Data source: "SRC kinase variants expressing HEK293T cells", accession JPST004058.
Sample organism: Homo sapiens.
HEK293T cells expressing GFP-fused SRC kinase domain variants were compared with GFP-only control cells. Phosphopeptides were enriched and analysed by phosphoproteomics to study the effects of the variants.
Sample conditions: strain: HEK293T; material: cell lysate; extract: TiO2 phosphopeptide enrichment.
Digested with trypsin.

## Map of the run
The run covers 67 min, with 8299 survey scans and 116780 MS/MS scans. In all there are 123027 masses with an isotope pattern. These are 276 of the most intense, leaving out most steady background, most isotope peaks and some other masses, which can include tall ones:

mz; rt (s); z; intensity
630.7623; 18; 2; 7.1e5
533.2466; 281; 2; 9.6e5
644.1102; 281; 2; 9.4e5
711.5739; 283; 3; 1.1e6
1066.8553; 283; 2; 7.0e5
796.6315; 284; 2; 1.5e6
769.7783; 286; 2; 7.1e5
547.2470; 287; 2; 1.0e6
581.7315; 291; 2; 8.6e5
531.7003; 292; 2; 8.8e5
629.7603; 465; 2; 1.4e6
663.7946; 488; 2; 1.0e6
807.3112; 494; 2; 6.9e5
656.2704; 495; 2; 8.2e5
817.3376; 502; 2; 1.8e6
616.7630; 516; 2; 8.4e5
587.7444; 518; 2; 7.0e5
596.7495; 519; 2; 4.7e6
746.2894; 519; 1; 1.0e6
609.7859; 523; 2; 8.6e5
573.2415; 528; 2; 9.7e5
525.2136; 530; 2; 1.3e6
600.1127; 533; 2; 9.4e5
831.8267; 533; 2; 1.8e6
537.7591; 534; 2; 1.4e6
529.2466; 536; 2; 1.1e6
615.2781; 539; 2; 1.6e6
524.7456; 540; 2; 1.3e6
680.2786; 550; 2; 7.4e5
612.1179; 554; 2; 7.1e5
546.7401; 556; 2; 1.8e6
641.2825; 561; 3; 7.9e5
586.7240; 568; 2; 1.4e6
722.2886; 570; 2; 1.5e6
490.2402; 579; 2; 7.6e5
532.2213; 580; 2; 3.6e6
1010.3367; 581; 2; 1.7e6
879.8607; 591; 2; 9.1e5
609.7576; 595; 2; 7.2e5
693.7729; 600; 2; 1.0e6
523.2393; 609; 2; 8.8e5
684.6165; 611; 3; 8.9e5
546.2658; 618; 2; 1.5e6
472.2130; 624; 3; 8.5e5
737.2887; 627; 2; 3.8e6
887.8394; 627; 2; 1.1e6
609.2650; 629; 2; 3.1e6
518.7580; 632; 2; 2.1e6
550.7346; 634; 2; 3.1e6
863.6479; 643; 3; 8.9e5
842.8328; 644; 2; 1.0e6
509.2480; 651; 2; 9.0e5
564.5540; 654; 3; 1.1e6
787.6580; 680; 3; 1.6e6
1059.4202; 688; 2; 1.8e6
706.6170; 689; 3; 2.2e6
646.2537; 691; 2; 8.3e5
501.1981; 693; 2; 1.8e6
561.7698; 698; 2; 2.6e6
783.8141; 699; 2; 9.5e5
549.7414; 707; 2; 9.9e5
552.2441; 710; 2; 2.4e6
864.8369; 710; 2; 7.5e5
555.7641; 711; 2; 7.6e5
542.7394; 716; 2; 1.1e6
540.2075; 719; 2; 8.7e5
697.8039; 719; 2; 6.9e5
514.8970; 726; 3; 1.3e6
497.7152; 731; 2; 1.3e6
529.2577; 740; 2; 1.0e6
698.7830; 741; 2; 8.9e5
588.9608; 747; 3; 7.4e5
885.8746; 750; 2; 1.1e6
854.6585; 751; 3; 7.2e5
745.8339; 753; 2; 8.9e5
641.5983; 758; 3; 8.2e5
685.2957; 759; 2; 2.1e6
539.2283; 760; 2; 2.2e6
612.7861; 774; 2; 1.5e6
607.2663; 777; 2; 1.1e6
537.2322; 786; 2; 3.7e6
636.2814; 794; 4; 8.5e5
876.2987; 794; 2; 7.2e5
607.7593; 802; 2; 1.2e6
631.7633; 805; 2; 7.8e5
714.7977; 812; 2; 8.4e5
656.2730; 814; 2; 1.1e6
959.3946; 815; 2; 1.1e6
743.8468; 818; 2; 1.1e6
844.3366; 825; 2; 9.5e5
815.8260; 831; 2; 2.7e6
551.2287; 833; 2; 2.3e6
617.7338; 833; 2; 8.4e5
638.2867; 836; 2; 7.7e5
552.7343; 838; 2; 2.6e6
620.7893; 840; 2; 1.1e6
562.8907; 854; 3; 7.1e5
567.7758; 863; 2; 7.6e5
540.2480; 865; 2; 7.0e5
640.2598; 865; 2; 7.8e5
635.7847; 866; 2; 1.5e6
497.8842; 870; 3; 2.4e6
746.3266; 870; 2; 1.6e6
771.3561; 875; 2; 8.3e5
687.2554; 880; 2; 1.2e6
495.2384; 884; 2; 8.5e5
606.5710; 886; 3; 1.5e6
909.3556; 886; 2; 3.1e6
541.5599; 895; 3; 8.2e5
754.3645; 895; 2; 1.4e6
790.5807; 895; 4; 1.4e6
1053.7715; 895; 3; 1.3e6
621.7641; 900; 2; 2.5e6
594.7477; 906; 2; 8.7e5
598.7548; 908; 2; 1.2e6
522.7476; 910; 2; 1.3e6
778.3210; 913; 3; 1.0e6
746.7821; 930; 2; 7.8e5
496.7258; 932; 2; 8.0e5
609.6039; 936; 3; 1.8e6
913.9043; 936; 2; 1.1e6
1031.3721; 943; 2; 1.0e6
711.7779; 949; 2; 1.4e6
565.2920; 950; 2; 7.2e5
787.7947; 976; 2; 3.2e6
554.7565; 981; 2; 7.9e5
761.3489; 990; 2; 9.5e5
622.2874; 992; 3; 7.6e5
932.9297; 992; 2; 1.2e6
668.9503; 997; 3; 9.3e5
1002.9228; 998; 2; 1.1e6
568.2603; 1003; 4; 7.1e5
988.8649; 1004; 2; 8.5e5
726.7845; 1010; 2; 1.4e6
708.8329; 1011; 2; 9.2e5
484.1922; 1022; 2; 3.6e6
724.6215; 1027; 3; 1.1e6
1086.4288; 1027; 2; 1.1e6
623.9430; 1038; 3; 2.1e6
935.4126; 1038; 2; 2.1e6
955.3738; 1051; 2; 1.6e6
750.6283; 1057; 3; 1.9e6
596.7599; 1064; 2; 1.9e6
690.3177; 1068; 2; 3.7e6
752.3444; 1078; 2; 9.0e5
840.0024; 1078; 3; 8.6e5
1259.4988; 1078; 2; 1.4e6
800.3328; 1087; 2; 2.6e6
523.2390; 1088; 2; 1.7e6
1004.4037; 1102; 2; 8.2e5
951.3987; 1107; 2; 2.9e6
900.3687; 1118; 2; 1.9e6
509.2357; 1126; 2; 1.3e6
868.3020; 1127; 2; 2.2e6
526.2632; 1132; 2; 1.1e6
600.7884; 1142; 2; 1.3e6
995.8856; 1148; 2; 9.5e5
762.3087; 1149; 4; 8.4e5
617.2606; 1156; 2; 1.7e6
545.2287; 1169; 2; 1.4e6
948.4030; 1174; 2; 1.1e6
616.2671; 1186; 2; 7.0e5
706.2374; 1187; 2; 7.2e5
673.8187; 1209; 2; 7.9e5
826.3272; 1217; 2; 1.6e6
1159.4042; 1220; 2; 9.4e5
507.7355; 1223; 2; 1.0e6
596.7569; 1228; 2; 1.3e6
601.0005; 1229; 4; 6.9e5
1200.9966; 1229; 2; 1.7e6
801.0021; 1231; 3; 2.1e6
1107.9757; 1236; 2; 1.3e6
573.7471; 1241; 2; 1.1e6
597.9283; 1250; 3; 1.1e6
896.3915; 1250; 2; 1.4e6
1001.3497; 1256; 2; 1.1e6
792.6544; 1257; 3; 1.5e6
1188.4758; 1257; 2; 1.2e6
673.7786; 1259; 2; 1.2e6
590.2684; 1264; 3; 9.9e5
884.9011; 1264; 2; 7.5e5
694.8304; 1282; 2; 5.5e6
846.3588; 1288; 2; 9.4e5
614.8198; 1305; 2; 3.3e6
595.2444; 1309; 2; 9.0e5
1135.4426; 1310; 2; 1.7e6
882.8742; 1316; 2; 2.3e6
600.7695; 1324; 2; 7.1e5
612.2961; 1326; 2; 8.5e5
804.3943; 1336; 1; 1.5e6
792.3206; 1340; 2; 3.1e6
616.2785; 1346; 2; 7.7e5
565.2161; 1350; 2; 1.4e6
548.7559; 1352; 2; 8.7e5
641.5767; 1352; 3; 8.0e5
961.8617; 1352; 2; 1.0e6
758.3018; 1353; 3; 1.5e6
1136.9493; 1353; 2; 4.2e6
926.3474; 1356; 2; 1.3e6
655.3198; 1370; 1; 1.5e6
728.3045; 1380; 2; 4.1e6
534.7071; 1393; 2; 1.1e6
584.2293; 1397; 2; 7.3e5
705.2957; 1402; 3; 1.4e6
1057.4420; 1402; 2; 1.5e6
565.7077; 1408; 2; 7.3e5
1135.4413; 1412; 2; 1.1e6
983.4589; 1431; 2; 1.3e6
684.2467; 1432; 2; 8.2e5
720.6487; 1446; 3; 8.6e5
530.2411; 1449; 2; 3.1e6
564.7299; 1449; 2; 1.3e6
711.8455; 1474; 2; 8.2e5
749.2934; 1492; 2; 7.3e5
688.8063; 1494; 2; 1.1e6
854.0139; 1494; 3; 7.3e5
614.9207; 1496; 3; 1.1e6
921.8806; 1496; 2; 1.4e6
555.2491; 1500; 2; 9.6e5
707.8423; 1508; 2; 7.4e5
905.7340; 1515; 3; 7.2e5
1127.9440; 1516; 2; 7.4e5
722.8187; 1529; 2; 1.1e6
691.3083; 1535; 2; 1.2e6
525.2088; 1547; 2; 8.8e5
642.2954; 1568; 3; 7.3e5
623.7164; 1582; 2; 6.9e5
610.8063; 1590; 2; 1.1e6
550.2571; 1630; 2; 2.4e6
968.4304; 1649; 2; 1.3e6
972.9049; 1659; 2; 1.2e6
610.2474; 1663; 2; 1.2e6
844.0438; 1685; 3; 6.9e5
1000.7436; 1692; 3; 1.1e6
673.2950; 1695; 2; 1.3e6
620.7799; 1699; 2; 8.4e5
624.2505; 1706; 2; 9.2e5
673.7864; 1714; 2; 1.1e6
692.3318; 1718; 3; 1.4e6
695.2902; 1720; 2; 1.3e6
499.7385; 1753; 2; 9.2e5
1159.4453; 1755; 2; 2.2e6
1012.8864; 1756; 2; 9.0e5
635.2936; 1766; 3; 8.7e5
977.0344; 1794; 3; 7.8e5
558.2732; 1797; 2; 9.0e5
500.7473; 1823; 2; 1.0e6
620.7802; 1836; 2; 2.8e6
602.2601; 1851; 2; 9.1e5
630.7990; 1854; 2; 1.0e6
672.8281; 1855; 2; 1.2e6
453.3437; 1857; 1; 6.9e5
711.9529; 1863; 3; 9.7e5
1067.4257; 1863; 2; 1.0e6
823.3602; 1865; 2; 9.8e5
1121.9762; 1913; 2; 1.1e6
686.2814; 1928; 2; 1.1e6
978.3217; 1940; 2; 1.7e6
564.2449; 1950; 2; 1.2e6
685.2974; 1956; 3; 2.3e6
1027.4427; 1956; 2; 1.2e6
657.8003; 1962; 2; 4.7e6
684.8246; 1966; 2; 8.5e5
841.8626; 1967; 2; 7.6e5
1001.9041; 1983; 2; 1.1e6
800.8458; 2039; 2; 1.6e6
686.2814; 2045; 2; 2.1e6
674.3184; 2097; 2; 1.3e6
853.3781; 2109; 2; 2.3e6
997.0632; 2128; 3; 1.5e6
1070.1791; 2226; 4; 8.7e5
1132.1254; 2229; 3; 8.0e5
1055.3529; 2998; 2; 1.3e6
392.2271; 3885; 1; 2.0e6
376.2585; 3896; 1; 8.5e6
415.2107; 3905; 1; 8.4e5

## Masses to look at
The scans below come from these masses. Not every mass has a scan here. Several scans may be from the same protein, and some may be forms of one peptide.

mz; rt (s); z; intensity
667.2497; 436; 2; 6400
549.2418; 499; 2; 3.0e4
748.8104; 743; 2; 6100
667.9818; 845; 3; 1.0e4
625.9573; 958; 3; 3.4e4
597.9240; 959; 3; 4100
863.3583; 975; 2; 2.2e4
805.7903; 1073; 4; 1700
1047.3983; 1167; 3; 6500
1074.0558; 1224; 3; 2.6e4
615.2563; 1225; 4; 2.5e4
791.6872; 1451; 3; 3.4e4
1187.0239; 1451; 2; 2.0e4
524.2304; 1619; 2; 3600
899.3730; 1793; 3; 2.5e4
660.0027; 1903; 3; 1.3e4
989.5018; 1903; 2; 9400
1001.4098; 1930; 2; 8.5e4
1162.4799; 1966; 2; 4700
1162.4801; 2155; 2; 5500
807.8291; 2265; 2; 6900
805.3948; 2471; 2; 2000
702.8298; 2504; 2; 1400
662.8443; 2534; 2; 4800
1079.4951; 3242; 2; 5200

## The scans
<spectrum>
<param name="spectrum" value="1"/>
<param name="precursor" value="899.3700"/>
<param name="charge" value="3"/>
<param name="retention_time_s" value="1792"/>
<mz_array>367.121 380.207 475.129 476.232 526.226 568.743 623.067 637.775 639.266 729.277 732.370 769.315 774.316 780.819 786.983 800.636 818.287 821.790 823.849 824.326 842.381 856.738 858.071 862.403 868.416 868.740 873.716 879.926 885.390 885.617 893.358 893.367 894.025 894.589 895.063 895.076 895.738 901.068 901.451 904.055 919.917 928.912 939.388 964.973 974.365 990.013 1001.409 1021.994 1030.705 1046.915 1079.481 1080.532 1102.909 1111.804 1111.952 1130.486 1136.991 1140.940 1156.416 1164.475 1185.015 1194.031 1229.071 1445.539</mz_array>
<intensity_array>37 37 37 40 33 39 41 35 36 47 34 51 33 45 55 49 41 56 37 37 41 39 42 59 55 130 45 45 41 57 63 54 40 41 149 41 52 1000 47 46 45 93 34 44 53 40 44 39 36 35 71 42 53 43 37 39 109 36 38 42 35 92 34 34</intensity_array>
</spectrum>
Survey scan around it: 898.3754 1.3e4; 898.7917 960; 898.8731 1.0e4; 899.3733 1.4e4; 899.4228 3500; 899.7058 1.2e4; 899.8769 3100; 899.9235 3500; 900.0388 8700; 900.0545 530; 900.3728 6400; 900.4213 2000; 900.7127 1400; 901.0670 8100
Interpreted peaks:
476.23,b4
526.23,b9²⁺
568.74,y10²⁺
732.37,y7-NH3
780.82,b14²⁺
824.33,b15²⁺
893.37,parent-H2O³⁺
974.37,b17²⁺
1102.91,b20²⁺
Sequence: [-17.0265]-QVQHEESTEGEADHSGY[+79.9663]AGELGFR (leaning) or [-17.0265]-QVQHEESTEGEADHS[+79.9663]GYAGELGFR (doubtful)
Too few site-determining ions to place the modification firmly.
Protein: Ubiquitin recognition factor in ER-associated degradation protein 1 (UFD1, Q92890)

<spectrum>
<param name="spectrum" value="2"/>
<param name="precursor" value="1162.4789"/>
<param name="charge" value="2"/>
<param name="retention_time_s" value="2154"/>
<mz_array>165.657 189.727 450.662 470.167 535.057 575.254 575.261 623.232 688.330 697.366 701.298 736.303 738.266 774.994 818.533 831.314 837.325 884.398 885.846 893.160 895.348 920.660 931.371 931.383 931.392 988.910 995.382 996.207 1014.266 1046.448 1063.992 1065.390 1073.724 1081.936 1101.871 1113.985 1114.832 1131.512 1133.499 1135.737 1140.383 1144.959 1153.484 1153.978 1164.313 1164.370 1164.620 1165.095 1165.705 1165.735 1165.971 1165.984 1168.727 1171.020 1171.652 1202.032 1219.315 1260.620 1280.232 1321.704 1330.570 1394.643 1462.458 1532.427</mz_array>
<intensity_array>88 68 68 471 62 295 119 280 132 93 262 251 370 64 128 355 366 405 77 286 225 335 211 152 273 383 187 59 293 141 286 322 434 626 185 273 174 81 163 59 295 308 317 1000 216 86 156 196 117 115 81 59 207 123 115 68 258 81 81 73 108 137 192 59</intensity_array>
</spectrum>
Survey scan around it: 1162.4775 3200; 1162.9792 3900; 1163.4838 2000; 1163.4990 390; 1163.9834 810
Interpreted peaks:
575.26,y5
623.23,b6
688.33,y6
738.27,b7
931.37,y7
1153.48,parent-H2O²⁺
1153.98,parent-NH3²⁺
1330.57,y11
Sequence: YEGSGEDGGAAAQSLY[+79.9663]IANHAY (tentative) or YEGSGEDGGAAAQSLYIANHAY[+79.9663] (tentative)
Too few site-determining ions to place the modification firmly.
Protein: Fructose-bisphosphate aldolase C (ALDOC, P09972)

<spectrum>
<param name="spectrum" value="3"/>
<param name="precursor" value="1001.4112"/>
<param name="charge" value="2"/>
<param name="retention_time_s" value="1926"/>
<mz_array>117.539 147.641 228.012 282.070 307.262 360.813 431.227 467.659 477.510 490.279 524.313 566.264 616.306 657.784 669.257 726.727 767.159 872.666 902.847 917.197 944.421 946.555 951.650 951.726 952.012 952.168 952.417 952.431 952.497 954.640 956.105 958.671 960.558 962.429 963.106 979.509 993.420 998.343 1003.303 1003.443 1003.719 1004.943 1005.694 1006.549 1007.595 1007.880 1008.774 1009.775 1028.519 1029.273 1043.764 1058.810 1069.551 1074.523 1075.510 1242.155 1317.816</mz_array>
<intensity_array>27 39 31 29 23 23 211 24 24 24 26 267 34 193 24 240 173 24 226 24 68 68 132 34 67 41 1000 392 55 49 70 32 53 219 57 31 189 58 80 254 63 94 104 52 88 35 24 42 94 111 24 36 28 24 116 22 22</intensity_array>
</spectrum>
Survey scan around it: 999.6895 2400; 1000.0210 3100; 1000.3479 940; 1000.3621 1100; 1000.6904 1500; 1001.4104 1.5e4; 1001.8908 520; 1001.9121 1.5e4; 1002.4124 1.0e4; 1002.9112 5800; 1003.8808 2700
Interpreted peaks: nothing assigned
Sequence: unidentified

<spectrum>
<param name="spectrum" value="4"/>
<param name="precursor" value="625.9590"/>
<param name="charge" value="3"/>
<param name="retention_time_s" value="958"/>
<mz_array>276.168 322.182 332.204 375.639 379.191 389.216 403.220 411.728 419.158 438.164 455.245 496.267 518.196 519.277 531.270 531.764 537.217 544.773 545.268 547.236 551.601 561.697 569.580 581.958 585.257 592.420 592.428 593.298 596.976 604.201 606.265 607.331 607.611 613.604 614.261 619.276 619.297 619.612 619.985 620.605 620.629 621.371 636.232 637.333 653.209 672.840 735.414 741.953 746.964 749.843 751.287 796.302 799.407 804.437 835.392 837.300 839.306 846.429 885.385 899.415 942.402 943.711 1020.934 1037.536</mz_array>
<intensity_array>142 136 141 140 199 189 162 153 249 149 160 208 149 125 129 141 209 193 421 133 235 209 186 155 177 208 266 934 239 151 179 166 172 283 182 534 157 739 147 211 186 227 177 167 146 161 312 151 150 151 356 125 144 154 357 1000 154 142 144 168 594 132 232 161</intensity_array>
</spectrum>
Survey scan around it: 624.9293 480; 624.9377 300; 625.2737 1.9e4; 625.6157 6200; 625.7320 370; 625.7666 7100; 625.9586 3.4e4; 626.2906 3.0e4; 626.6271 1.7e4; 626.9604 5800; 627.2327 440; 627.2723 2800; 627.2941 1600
Interpreted peaks: nothing assigned
Sequence: unknown

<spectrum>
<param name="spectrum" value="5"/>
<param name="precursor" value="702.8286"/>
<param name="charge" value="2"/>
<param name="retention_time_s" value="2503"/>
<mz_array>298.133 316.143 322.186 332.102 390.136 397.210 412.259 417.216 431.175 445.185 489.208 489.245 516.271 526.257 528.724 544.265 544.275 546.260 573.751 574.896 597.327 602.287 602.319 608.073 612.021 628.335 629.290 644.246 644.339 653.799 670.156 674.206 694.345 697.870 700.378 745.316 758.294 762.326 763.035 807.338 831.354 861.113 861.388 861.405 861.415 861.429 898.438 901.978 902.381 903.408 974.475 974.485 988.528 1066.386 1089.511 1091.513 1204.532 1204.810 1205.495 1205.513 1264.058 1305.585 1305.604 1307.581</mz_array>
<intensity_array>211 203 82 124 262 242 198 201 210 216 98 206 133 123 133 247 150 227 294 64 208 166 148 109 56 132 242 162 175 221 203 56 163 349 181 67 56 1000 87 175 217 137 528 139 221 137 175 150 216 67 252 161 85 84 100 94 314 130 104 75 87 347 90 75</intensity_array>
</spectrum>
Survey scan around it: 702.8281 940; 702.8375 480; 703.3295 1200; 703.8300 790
Interpreted peaks:
390.14,y2
431.18,b4
489.21,y3
526.26,b5-H2O
544.27,b5
602.29,y4
762.33,y5
861.39,y6
898.44,b8-H2O
974.48,y7
1089.51,y8
1204.53,y9
1305.59,y10
Sequence: VTDDLVC[+57.0215]LVY[+79.9663]K (confident)
Protein: Signal recognition particle 9 kDa protein (SRP9, P49458)

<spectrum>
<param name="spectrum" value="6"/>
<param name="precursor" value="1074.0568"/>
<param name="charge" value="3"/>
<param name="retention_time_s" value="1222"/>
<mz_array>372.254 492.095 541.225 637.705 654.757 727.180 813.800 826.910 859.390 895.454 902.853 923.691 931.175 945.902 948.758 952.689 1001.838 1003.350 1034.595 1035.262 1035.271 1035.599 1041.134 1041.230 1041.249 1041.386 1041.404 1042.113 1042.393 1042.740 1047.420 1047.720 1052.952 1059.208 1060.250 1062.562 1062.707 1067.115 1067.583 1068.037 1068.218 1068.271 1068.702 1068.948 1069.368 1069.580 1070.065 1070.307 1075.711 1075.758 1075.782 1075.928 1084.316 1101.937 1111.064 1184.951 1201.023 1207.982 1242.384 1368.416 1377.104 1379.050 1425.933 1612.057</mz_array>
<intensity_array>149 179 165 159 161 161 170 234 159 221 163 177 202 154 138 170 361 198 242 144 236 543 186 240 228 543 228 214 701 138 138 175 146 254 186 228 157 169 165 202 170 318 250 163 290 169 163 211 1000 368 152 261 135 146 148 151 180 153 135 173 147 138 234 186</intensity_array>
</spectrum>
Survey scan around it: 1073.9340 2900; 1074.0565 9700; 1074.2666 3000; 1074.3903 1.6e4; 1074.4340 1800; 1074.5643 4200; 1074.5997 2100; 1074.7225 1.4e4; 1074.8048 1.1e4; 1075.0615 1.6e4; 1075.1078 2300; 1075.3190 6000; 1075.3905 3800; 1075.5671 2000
Interpreted peaks:
372.25,y3
637.71,b11-H2O²⁺
1001.84,b17²⁺
1041.39,parent-H3PO4³⁺
1047.42,y8
1068.04,parent-H2O³⁺
1184.95,y20-H2O²⁺
Sequence: HNQGDS[+79.9663]DDDVEETHPMDGNDSDY[+79.9663]DPKK (doubtful) or HNQGDSDDDVEET[+79.9663]HPMDGNDSDY[+79.9663]DPKK (doubtful)
Too few site-determining ions to place the modification firmly.
Protein: REST corepressor 3 (RCOR3, Q9P2K3), if the peptide is right

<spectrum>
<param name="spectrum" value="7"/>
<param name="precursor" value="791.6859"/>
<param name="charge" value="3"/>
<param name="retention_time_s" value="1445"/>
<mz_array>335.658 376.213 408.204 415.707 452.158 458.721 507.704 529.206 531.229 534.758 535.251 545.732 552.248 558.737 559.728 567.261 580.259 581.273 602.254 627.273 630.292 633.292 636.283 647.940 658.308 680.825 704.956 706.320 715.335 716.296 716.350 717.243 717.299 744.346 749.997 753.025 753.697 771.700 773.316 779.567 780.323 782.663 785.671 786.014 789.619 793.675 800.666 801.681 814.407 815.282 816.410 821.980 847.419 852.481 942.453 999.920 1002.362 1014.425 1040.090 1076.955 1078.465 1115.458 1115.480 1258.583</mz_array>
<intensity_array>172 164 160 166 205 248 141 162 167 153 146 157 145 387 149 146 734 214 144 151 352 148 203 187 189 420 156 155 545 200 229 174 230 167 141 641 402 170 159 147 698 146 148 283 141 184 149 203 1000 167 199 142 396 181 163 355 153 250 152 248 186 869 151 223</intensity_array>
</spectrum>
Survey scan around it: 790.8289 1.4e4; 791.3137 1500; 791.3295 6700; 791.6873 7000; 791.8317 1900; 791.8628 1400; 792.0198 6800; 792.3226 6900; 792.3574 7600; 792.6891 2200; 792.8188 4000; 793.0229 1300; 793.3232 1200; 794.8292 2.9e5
Interpreted peaks:
376.21,y4
458.72,y10-H3PO4²⁺
507.70,y10²⁺
580.26,b10²⁺
602.25,b5
627.27,y13-H2O²⁺
636.28,y13²⁺
715.34,b6
716.30,y14²⁺
780.32,y15²⁺
785.67,parent-H2O³⁺
786.01,parent-NH3³⁺
814.41,b7
847.42,y9
942.45,b8
1014.43,y10
1076.96,b20-NH3²⁺
1115.46,y11
1258.58,b11
Sequence: RQDSDLVQC[+57.0215]GVTS[+79.9663]PSSAEATGK (fairly confident)
Protein: Chromobox protein homolog 8 (CBX8, Q9HC52)

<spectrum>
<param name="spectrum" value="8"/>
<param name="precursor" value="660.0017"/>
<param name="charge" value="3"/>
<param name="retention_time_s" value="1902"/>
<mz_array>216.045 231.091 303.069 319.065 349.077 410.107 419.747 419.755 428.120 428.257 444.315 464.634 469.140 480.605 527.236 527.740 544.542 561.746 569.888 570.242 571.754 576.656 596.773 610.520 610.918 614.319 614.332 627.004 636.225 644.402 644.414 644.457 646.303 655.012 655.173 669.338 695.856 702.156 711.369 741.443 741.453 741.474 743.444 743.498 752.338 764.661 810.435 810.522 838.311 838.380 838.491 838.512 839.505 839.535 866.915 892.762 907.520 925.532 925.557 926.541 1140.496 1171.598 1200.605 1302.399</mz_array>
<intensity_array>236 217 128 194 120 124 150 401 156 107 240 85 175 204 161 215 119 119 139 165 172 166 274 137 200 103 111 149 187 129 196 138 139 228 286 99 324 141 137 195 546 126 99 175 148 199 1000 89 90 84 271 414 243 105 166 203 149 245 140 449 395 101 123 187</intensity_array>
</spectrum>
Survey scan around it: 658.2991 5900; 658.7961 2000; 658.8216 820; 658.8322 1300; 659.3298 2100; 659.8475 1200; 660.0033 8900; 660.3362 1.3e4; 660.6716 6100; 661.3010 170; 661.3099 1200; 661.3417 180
Interpreted peaks:
419.76,y8²⁺
428.12,internal-Y[+79.9663]SP
444.32,y4
527.24,b9²⁺
561.75,b10-H2O²⁺
614.32,b6
644.40,y6
711.37,b7
741.45,y7
810.44,b8
838.51,y8
866.92,b16²⁺
907.52,y9-H2O
925.53,y9
1140.50,b10
Sequence: KLEEGGPVY[+79.9663]SPPAEVVVK (confident)
Protein: Mitochondrial proton/calcium exchanger protein (LETM1, O95202)

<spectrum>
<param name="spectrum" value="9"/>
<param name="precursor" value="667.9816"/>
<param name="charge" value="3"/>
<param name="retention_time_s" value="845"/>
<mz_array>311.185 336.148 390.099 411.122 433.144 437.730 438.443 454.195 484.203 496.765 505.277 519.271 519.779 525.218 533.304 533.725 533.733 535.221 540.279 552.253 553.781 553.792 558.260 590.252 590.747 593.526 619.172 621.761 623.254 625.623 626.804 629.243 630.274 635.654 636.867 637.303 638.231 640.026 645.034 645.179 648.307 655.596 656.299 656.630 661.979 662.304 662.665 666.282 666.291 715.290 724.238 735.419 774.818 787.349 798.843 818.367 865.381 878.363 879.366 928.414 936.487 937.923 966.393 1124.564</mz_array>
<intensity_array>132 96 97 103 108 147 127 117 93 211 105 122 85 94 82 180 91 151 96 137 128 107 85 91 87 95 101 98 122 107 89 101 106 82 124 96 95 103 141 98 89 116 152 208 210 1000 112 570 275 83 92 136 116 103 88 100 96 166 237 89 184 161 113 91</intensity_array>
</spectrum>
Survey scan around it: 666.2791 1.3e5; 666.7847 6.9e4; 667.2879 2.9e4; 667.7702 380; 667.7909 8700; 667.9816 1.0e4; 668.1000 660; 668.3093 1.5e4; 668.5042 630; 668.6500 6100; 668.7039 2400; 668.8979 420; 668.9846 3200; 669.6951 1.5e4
Interpreted peaks:
311.19,b6²⁺
519.27,b10²⁺
533.30,b5-NH3
533.73,y9²⁺
553.78,b11-H2O²⁺
590.75,y10²⁺
661.98,parent-H2O³⁺
662.30,parent-NH3³⁺
735.42,b7
878.36,y7
928.41,b17²⁺
936.49,b9
1124.56,b11
Sequence: KPNPLANSNTSGY[+79.9663]SESKK (fairly confident)
Protein: E3 ubiquitin-protein ligase TRIP12 (TRIP12, Q14669)

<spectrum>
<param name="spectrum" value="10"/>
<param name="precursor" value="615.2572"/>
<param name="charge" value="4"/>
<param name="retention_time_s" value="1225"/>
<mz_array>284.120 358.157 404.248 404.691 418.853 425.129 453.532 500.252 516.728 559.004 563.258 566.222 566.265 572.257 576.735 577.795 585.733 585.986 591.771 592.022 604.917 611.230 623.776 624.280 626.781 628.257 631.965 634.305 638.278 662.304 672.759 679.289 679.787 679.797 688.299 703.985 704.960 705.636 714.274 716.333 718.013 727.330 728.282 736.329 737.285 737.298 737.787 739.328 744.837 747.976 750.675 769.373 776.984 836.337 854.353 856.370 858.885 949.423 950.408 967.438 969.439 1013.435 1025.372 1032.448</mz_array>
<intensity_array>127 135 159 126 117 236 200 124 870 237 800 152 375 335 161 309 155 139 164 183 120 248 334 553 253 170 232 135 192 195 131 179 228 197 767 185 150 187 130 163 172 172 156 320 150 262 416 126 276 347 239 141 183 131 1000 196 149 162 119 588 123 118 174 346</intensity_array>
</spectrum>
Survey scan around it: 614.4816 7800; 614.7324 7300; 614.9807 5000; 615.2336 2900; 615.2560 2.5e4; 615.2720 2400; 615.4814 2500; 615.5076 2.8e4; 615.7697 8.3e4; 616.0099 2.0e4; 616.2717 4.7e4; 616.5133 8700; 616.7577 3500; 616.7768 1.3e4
Interpreted peaks: nothing assigned
Sequence: no reliable match

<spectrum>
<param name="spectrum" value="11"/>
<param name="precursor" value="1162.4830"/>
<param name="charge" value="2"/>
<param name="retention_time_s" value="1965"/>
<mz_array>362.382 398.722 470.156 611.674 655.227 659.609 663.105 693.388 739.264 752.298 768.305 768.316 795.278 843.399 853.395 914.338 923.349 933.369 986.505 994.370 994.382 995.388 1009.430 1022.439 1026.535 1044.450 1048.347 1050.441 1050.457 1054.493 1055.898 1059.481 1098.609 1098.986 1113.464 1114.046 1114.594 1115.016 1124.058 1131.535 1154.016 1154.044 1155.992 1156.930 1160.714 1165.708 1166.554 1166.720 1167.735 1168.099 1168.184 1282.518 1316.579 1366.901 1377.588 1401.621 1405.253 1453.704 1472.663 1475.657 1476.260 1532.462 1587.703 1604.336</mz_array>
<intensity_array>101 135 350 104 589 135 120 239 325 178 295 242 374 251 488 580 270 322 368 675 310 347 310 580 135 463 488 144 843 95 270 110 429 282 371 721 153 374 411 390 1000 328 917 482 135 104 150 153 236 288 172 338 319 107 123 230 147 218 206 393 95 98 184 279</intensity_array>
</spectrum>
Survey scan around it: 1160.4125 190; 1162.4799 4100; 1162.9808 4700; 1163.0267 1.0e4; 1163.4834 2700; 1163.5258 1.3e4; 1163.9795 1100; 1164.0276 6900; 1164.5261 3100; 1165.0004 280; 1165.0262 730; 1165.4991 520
Interpreted peaks:
655.23,y5
768.31,y6
795.28,b8
914.34,y7-NH3
923.35,b10
994.37,b11
1044.45,y8
1113.46,y9-H2O
1401.62,y12
1472.66,y13
Sequence: YEGSGEDGGAAAQSLYIANHAY[+79.9663] (fairly confident)
Protein: Fructose-bisphosphate aldolase C (ALDOC, P09972)

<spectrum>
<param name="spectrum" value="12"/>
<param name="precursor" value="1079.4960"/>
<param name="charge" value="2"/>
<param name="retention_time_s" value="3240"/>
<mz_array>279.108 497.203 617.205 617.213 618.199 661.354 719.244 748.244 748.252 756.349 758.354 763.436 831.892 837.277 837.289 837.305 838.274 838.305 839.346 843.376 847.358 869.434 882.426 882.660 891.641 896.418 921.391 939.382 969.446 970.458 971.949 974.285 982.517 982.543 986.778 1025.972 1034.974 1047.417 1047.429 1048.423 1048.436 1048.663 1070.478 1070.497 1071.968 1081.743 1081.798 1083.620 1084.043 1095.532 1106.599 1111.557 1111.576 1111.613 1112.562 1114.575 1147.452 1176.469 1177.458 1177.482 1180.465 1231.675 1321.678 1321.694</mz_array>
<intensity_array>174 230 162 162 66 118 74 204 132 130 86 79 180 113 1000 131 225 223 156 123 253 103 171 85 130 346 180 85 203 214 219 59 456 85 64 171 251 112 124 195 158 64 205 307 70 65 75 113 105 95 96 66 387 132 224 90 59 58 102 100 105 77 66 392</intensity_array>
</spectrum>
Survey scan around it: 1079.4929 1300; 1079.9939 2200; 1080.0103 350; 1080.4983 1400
Interpreted peaks:
497.20,y4
661.35,b12²⁺
748.24,internal-PY[+79.9663]EFM
756.35,b7
837.29,y6
869.43,b8
969.45,b16²⁺
971.95,y16²⁺
982.52,b9
1025.97,b17-H2O²⁺
1034.97,b17²⁺
1047.43,y8
1048.44,y8 13C
1070.50,parent-H2O²⁺
1111.56,b10
1176.47,y9
1321.69,b12
Sequence: TNGKEPELLEPIPY[+79.9663]EFMA (confident)
Protein: Large ribosomal subunit protein eL21 (RPL21, P46778)

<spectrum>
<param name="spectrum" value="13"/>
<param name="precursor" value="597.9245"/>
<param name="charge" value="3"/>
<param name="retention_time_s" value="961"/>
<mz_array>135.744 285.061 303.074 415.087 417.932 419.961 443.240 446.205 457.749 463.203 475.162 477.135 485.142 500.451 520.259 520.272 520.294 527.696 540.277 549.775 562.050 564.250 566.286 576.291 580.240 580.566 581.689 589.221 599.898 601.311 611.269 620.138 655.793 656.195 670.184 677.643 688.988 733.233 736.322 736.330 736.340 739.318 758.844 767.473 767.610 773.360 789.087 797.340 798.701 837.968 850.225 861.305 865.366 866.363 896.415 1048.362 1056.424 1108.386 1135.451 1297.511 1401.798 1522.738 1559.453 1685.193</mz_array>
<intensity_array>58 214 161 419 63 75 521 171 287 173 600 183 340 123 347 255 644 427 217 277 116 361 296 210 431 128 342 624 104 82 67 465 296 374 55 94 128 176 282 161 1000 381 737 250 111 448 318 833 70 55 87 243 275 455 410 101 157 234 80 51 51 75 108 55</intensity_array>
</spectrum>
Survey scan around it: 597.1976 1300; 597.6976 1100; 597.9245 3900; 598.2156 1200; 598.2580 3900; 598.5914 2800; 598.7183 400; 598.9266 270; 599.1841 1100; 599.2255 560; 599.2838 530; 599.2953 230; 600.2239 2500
Interpreted peaks:
520.27,y4
540.28,b5
736.34,y6
739.32,y11²⁺
1056.42,b8
Sequence: AQDKPY[+79.9663]IC[+57.0215]TDC[+57.0215]GKR (fairly confident)
Protein: Zinc finger protein 48 (ZNF48, Q96MX3)

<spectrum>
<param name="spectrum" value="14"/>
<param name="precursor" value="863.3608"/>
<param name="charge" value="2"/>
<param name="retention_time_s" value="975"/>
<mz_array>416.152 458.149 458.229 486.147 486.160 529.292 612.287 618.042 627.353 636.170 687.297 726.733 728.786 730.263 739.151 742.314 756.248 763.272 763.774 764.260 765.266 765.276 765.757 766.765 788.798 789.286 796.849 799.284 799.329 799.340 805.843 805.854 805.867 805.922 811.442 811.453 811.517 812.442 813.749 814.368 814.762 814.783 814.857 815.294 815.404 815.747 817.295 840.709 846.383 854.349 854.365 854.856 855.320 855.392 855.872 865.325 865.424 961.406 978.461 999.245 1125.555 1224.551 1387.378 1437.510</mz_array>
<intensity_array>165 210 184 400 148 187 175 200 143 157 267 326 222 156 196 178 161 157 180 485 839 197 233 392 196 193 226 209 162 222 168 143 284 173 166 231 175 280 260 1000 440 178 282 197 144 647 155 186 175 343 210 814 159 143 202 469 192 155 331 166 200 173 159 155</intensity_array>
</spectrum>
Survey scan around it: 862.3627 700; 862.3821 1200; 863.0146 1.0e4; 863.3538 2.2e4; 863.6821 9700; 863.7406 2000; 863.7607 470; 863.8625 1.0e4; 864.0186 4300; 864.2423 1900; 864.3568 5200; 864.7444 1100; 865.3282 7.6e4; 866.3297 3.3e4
Interpreted peaks:
486.15,b5-NH3
627.35,y6
730.26,b8-H2O
799.33,y16²⁺
811.44,y8
814.37,parent-H3PO4²⁺
817.30,b9-H3PO4
854.35,parent-H2O²⁺
854.86,parent-NH3²⁺
961.41,y9-NH3
1125.56,y12-H3PO4
1437.51,b15-NH3
Sequence: QDDGSSSAS[+79.9663]PSVQGAPR (tentative) or QDDGSSS[+79.9663]ASPSVQGAPR (doubtful) or QDDGSS[+79.9663]SASPSVQGAPR (doubtful)
Too few site-determining ions to place the modification firmly.
Protein: WAS protein family homolog 6 (WASH6P, Q9NQA3)

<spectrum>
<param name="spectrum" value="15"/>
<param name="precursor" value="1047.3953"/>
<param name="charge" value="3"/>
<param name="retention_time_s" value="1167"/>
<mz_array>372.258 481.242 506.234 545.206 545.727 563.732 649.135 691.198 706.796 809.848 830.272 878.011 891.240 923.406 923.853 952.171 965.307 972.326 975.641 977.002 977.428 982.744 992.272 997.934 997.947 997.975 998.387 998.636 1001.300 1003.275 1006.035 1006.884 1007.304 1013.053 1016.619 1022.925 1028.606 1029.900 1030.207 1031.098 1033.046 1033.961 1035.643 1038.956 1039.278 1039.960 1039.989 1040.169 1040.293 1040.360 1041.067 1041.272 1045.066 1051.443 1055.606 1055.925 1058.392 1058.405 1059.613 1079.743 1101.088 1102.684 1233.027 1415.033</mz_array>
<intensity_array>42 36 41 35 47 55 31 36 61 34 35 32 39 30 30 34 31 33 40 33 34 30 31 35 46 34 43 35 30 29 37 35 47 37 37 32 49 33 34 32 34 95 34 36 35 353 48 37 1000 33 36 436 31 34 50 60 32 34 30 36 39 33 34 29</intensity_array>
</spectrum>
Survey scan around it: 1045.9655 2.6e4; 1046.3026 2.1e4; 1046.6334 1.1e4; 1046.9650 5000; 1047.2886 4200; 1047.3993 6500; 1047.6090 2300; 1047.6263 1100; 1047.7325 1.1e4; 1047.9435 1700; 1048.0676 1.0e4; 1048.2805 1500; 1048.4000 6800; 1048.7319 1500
Interpreted peaks:
372.26,y3
809.85,y14²⁺
830.27,b14²⁺
1038.96,y18²⁺
Sequence: HNQGDS[+79.9663]DDDVEETHPMDGNDSDYDPKK (tentative) or HNQGDSDDDVEET[+79.9663]HPMDGNDSDYDPKK (doubtful) or HNQGDSDDDVEETHPMDGNDS[+79.9663]DYDPKK (doubtful)
Too few site-determining ions to place the modification firmly.
Protein: REST corepressor 3 (RCOR3, Q9P2K3), if the peptide is right

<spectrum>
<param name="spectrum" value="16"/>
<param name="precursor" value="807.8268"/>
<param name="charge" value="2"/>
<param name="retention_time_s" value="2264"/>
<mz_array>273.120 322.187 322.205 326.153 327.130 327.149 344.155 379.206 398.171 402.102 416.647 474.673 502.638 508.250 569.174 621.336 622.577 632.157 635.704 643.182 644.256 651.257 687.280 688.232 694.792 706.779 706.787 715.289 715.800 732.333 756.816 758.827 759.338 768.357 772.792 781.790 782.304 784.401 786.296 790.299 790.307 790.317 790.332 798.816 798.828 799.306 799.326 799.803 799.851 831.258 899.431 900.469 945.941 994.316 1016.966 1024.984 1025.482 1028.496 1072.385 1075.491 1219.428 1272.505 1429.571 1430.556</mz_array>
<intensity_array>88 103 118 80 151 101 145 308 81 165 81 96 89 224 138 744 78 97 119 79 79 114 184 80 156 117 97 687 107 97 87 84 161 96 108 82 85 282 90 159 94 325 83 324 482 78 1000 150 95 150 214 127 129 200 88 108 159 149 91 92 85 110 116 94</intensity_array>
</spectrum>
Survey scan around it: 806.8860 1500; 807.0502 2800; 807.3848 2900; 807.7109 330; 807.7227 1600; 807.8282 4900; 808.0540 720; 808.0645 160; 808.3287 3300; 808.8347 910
Interpreted peaks:
322.19,y2
327.13,b4-NH3
344.16,b4
379.21,y3
508.25,y4
569.17,b5-H2O
621.34,y5
706.78,y11-NH3²⁺
715.29,y11²⁺
784.40,y6
798.82,parent-H2O²⁺
799.31,parent-NH3²⁺
799.80,parent-NH3²⁺ 13C
831.26,b7
899.43,y7
994.32,b8
1219.43,b10-NH3
1429.57,y11
Sequence: GQGTY[+79.9663]EDYLEGFR (confident)
Protein: Myosin light chain 6B (MYL6B, P14649)

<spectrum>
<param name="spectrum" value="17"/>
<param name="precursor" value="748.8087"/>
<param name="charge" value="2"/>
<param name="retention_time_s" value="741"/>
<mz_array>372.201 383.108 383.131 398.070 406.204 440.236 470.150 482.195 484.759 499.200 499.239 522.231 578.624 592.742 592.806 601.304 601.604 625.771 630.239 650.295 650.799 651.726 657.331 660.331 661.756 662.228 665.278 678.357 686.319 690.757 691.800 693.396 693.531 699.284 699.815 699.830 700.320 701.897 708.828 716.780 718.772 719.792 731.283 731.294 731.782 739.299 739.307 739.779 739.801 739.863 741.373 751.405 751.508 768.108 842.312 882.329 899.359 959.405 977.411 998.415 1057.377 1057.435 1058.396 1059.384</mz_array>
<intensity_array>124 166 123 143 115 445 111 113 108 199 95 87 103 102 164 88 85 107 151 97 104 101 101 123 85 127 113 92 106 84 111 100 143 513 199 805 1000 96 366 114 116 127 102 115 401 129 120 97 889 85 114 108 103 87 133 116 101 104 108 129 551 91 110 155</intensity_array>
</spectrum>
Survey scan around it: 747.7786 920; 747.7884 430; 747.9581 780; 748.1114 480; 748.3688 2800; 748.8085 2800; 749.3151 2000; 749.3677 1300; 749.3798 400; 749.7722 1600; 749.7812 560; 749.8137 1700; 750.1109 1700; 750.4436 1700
Interpreted peaks:
383.11,b2-NH3
440.24,y3
499.20,b3
661.76,b9²⁺
699.82,parent-H3PO4²⁺
739.80,parent-H2O²⁺
882.33,y6-NH3
899.36,y6
959.41,b7-H3PO4
998.42,y7
1057.38,b7
Sequence: Y[+79.9663]RVVYT[+79.9663]DHQR (tentative) or Y[+79.9663]RVVY[+79.9663]TDHQR (doubtful) or YRVVY[+79.9663]T[+79.9663]DHQR (doubtful)
Too few site-determining ions to place the modification firmly.
Protein: Homeobox protein CDX-2 (CDX2, Q99626) (or a close relative)

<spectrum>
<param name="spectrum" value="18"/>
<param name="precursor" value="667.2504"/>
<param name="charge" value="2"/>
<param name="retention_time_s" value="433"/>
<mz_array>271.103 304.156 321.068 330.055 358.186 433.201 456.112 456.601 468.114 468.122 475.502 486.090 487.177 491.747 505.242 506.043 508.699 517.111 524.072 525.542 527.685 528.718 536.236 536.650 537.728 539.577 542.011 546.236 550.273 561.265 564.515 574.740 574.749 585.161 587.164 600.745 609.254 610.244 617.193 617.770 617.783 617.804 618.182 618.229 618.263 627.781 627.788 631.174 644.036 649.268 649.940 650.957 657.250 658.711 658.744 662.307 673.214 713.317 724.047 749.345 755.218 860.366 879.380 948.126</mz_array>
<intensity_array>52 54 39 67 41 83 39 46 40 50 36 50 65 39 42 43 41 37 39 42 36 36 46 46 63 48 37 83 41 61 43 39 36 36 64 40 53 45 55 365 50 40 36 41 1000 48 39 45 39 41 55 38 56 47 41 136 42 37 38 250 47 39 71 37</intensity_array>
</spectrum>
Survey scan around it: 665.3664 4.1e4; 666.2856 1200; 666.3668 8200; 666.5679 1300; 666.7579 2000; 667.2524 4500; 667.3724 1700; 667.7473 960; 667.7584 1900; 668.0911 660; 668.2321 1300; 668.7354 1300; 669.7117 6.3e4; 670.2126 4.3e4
Interpreted peaks:
271.10,b4-H2O
304.16,y2
433.20,y3
456.11,b5
487.18,b6-H3PO4
546.24,y11-H3PO4²⁺
561.27,y5
574.74,y12-H3PO4²⁺
585.16,b6
618.26,parent-H3PO4²⁺
658.74,parent-NH3²⁺
662.31,y6
749.35,y7
755.22,b8-H2O
860.37,y8-H2O
Sequence: SGSGS[+79.9663]ESTGAEER (tentative) or SGS[+79.9663]GSESTGAEER (tentative)
Too few site-determining ions to place the modification firmly.
Protein: E3 ubiquitin-protein ligase TRIP12 (TRIP12, Q14669)

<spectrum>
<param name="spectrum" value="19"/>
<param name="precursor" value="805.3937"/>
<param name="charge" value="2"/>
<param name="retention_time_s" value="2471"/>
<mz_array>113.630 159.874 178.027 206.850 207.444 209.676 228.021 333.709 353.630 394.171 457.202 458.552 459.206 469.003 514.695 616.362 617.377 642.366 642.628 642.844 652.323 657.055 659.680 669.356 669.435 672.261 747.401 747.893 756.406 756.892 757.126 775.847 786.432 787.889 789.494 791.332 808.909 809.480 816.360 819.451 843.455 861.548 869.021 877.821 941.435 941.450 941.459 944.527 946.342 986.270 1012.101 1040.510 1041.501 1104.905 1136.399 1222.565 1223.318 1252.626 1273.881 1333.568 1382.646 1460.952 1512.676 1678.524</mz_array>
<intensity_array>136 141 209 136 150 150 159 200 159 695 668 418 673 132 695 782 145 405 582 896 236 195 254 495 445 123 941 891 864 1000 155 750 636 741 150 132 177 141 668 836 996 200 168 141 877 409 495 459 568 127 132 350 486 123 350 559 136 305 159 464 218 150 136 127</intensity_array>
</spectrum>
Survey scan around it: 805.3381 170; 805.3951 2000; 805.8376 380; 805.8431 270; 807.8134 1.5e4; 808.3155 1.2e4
Interpreted peaks:
457.20,b4
616.36,y5
642.84,y12-H3PO4²⁺
652.32,b6-NH3
669.36,b6
756.41,parent-H3PO4²⁺
786.43,y7-H3PO4
843.46,y8-H3PO4
941.44,y8
1040.51,y9
1252.63,b12-H3PO4
1333.57,b12-NH3
1382.65,y12
Sequence: LNNDLVGS[+79.9663]TENLLK (leaning) or LNNDLVGST[+79.9663]ENLLK (doubtful)
Too few site-determining ions to place the modification firmly.
Protein: Macoilin (MACO1, Q8N5G2)

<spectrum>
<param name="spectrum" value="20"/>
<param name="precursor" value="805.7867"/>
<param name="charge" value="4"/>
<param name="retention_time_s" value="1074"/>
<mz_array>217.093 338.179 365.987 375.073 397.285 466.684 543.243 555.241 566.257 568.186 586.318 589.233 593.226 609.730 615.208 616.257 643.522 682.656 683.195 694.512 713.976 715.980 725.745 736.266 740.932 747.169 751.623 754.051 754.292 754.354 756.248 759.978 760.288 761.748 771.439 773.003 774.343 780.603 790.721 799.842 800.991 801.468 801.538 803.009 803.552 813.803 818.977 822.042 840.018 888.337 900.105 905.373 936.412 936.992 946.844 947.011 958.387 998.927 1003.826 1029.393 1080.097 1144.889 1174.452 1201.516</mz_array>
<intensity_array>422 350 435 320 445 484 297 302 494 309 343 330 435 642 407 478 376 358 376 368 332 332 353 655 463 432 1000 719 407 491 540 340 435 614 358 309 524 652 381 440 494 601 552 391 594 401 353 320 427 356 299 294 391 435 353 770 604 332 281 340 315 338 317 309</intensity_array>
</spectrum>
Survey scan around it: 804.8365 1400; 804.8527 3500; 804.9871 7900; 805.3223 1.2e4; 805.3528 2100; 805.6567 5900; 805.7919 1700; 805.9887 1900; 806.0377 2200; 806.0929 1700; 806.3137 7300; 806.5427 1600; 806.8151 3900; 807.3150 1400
Interpreted peaks:
466.68,y7²⁺
609.73,y10²⁺
736.27,b7-H3PO4
761.75,b13²⁺
801.54,parent-NH3⁴⁺
1029.39,y17²⁺
1144.89,b20²⁺
Sequence: HNQGDS[+79.9663]DDDVEETHPMDGNDSDY[+79.9663]DPKK (tentative)
Protein: REST corepressor 3 (RCOR3, Q9P2K3), if the peptide is right

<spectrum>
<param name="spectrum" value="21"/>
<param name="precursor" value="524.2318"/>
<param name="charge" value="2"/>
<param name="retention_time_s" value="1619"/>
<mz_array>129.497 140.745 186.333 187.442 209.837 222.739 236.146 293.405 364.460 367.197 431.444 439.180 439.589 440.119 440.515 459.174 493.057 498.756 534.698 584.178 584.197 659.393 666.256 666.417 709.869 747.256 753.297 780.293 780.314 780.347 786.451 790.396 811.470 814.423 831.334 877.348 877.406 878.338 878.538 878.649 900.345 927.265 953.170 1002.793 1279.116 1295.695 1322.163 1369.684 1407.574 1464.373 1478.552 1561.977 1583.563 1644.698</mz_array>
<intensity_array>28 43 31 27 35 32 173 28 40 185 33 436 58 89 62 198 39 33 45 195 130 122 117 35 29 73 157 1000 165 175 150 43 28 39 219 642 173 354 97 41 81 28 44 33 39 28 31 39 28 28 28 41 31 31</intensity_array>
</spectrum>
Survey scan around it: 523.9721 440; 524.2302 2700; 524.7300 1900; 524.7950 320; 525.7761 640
Interpreted peaks:
439.18,y6²⁺
584.18,internal-PNY[+79.9663]E
666.26,y4
780.29,y5
877.35,y6
Sequence: GIPNY[+79.9663]EFK (fairly confident)
Protein: Ubiquitin recognition factor in ER-associated degradation protein 1 (UFD1, Q92890)

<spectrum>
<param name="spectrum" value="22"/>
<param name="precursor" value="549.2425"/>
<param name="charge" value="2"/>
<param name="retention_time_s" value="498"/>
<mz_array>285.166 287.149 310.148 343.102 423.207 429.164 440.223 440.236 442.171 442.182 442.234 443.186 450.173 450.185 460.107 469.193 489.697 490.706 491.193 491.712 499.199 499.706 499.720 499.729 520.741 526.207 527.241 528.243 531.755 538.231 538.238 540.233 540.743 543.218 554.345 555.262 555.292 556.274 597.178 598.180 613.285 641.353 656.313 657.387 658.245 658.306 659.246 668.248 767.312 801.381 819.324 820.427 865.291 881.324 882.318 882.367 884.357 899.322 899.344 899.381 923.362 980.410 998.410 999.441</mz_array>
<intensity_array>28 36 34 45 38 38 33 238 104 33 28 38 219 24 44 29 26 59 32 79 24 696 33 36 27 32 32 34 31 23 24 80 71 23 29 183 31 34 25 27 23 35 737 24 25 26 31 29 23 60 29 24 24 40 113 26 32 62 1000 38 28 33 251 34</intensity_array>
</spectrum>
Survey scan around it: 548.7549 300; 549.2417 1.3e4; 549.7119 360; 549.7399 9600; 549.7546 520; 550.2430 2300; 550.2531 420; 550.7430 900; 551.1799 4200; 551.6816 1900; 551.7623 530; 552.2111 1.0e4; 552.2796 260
Interpreted peaks:
285.17,y2-H2O
343.10,internal-VY[+79.9663]
423.21,y3-NH3
440.24,y3
442.17,b3
450.17,y6²⁺
490.71,y7-H2O²⁺
491.19,y7-NH3²⁺
499.71,y7²⁺
538.24,y4-NH3
540.23,parent-H2O²⁺
543.22,b4
555.26,y4
656.31,y5
658.25,b5
881.32,y6-H2O
882.32,y6-NH3
899.34,y6
923.36,b7
980.41,y7-H2O
998.41,y7
Sequence: VVY[+79.9663]TDHQR (confident)
Protein: Homeobox protein CDX-2 (CDX2, Q99626) (or a close relative)

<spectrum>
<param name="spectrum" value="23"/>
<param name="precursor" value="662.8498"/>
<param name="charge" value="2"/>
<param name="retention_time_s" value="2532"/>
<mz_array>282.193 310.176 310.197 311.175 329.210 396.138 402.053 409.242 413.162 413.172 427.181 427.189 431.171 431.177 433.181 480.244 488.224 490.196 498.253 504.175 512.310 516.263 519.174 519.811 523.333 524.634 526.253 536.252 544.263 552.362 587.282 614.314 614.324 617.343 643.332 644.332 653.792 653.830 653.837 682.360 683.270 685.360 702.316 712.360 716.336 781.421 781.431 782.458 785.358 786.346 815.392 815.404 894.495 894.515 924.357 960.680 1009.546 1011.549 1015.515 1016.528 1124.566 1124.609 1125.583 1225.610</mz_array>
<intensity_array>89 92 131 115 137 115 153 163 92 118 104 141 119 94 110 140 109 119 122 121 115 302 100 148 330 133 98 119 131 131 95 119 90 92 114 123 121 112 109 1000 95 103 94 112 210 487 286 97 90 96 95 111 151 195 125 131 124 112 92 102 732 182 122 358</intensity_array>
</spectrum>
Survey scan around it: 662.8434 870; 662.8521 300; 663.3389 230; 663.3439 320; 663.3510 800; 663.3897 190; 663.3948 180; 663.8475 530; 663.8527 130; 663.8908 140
Relative to scan 5, this peptide measures about 79.96 Da lighter. Shared peaks include that scan's b4 and b5. Shifted by that mass: that scan's y2 to 310.18, y3 to 409.24, y5 to 682.36, y6 to 781.43, y7 to 894.52.
Interpreted peaks:
310.18,y2
409.24,y3
413.16,b4-H2O
431.18,b4
516.26,a5
526.25,b5-H2O
536.25,internal-C[+57.0215]LVY
544.26,b5
643.33,b6
653.84,parent-H2O²⁺
682.36,y5
781.43,y6
785.36,b7-H2O
894.52,y7
1009.55,y8
1015.52,b9
1124.57,y9
1225.61,y10
Sequence: VTDDLVC[+57.0215]LVYK (confident)
Protein: Signal recognition particle 9 kDa protein (SRP9, P49458)

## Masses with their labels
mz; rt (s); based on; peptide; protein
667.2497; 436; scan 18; SGSGS[+79.9663]ESTGAEER (site uncertain); TRIP12
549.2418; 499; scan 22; VVY[+79.9663]TDHQR; CDX2 (or a close relative)
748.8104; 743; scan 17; Y[+79.9663]RVVYT[+79.9663]DHQR (site uncertain); CDX2 (or a close relative)
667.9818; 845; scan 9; KPNPLANSNTSGY[+79.9663]SESKK; TRIP12
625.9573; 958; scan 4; unassigned; -
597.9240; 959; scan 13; AQDKPY[+79.9663]IC[+57.0215]TDC[+57.0215]GKR; ZNF48
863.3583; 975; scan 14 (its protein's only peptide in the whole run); QDDGSSSAS[+79.9663]PSVQGAPR (site uncertain); WASH6P (rests on one peptide)
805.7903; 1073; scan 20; HNQGDS[+79.9663]DDDVEETHPMDGNDSDY[+79.9663]DPKK (uncertain); RCOR3, if the peptide is right
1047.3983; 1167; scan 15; HNQGDS[+79.9663]DDDVEETHPMDGNDSDYDPKK (only a guess); RCOR3, if the peptide is right
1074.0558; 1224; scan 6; HNQGDS[+79.9663]DDDVEETHPMDGNDSDY[+79.9663]DPKK (only a guess); RCOR3, if the peptide is right
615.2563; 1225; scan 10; unassigned; -
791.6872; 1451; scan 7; RQDSDLVQC[+57.0215]GVTS[+79.9663]PSSAEATGK; CBX8
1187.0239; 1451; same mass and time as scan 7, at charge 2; RQDSDLVQC[+57.0215]GVTS[+79.9663]PSSAEATGK; CBX8
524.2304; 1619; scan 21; GIPNY[+79.9663]EFK; UFD1
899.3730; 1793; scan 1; [-17.0265]-QVQHEESTEGEADHSGY[+79.9663]AGELGFR (site uncertain); UFD1
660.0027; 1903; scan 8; KLEEGGPVY[+79.9663]SPPAEVVVK; LETM1
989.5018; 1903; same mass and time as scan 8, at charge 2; KLEEGGPVY[+79.9663]SPPAEVVVK; LETM1
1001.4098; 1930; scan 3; unassigned; -
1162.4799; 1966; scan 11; YEGSGEDGGAAAQSLYIANHAY[+79.9663]; ALDOC
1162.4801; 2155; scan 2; YEGSGEDGGAAAQSLY[+79.9663]IANHAY (site uncertain); ALDOC
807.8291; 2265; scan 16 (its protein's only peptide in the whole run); GQGTY[+79.9663]EDYLEGFR; MYL6B (rests on one peptide)
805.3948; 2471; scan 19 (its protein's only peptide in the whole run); LNNDLVGS[+79.9663]TENLLK (site uncertain); MACO1 (rests on one peptide)
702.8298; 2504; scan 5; VTDDLVC[+57.0215]LVY[+79.9663]K; SRP9
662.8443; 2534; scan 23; VTDDLVC[+57.0215]LVYK; SRP9
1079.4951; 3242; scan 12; TNGKEPELLEPIPY[+79.9663]EFMA; RPL21

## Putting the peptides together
- Scans 1 and 21: 2 peptides of Ubiquitin recognition factor in ER-associated degradation protein 1 (UFD1, Q92890). These scans cover residues 203-226 and 257-264 of its 307 residues.
- Scans 9 and 18: 2 peptides of E3 ubiquitin-protein ligase TRIP12 (TRIP12, Q14669). These scans cover residues 159-171 and 799-816 of its 1992 residues.
- Scans 17 and 22: 2 peptides of Homeobox protein CDX-2 (CDX2, Q99626). These scans cover residues 189-198 of its 313 residues. Each could also come from a close relative.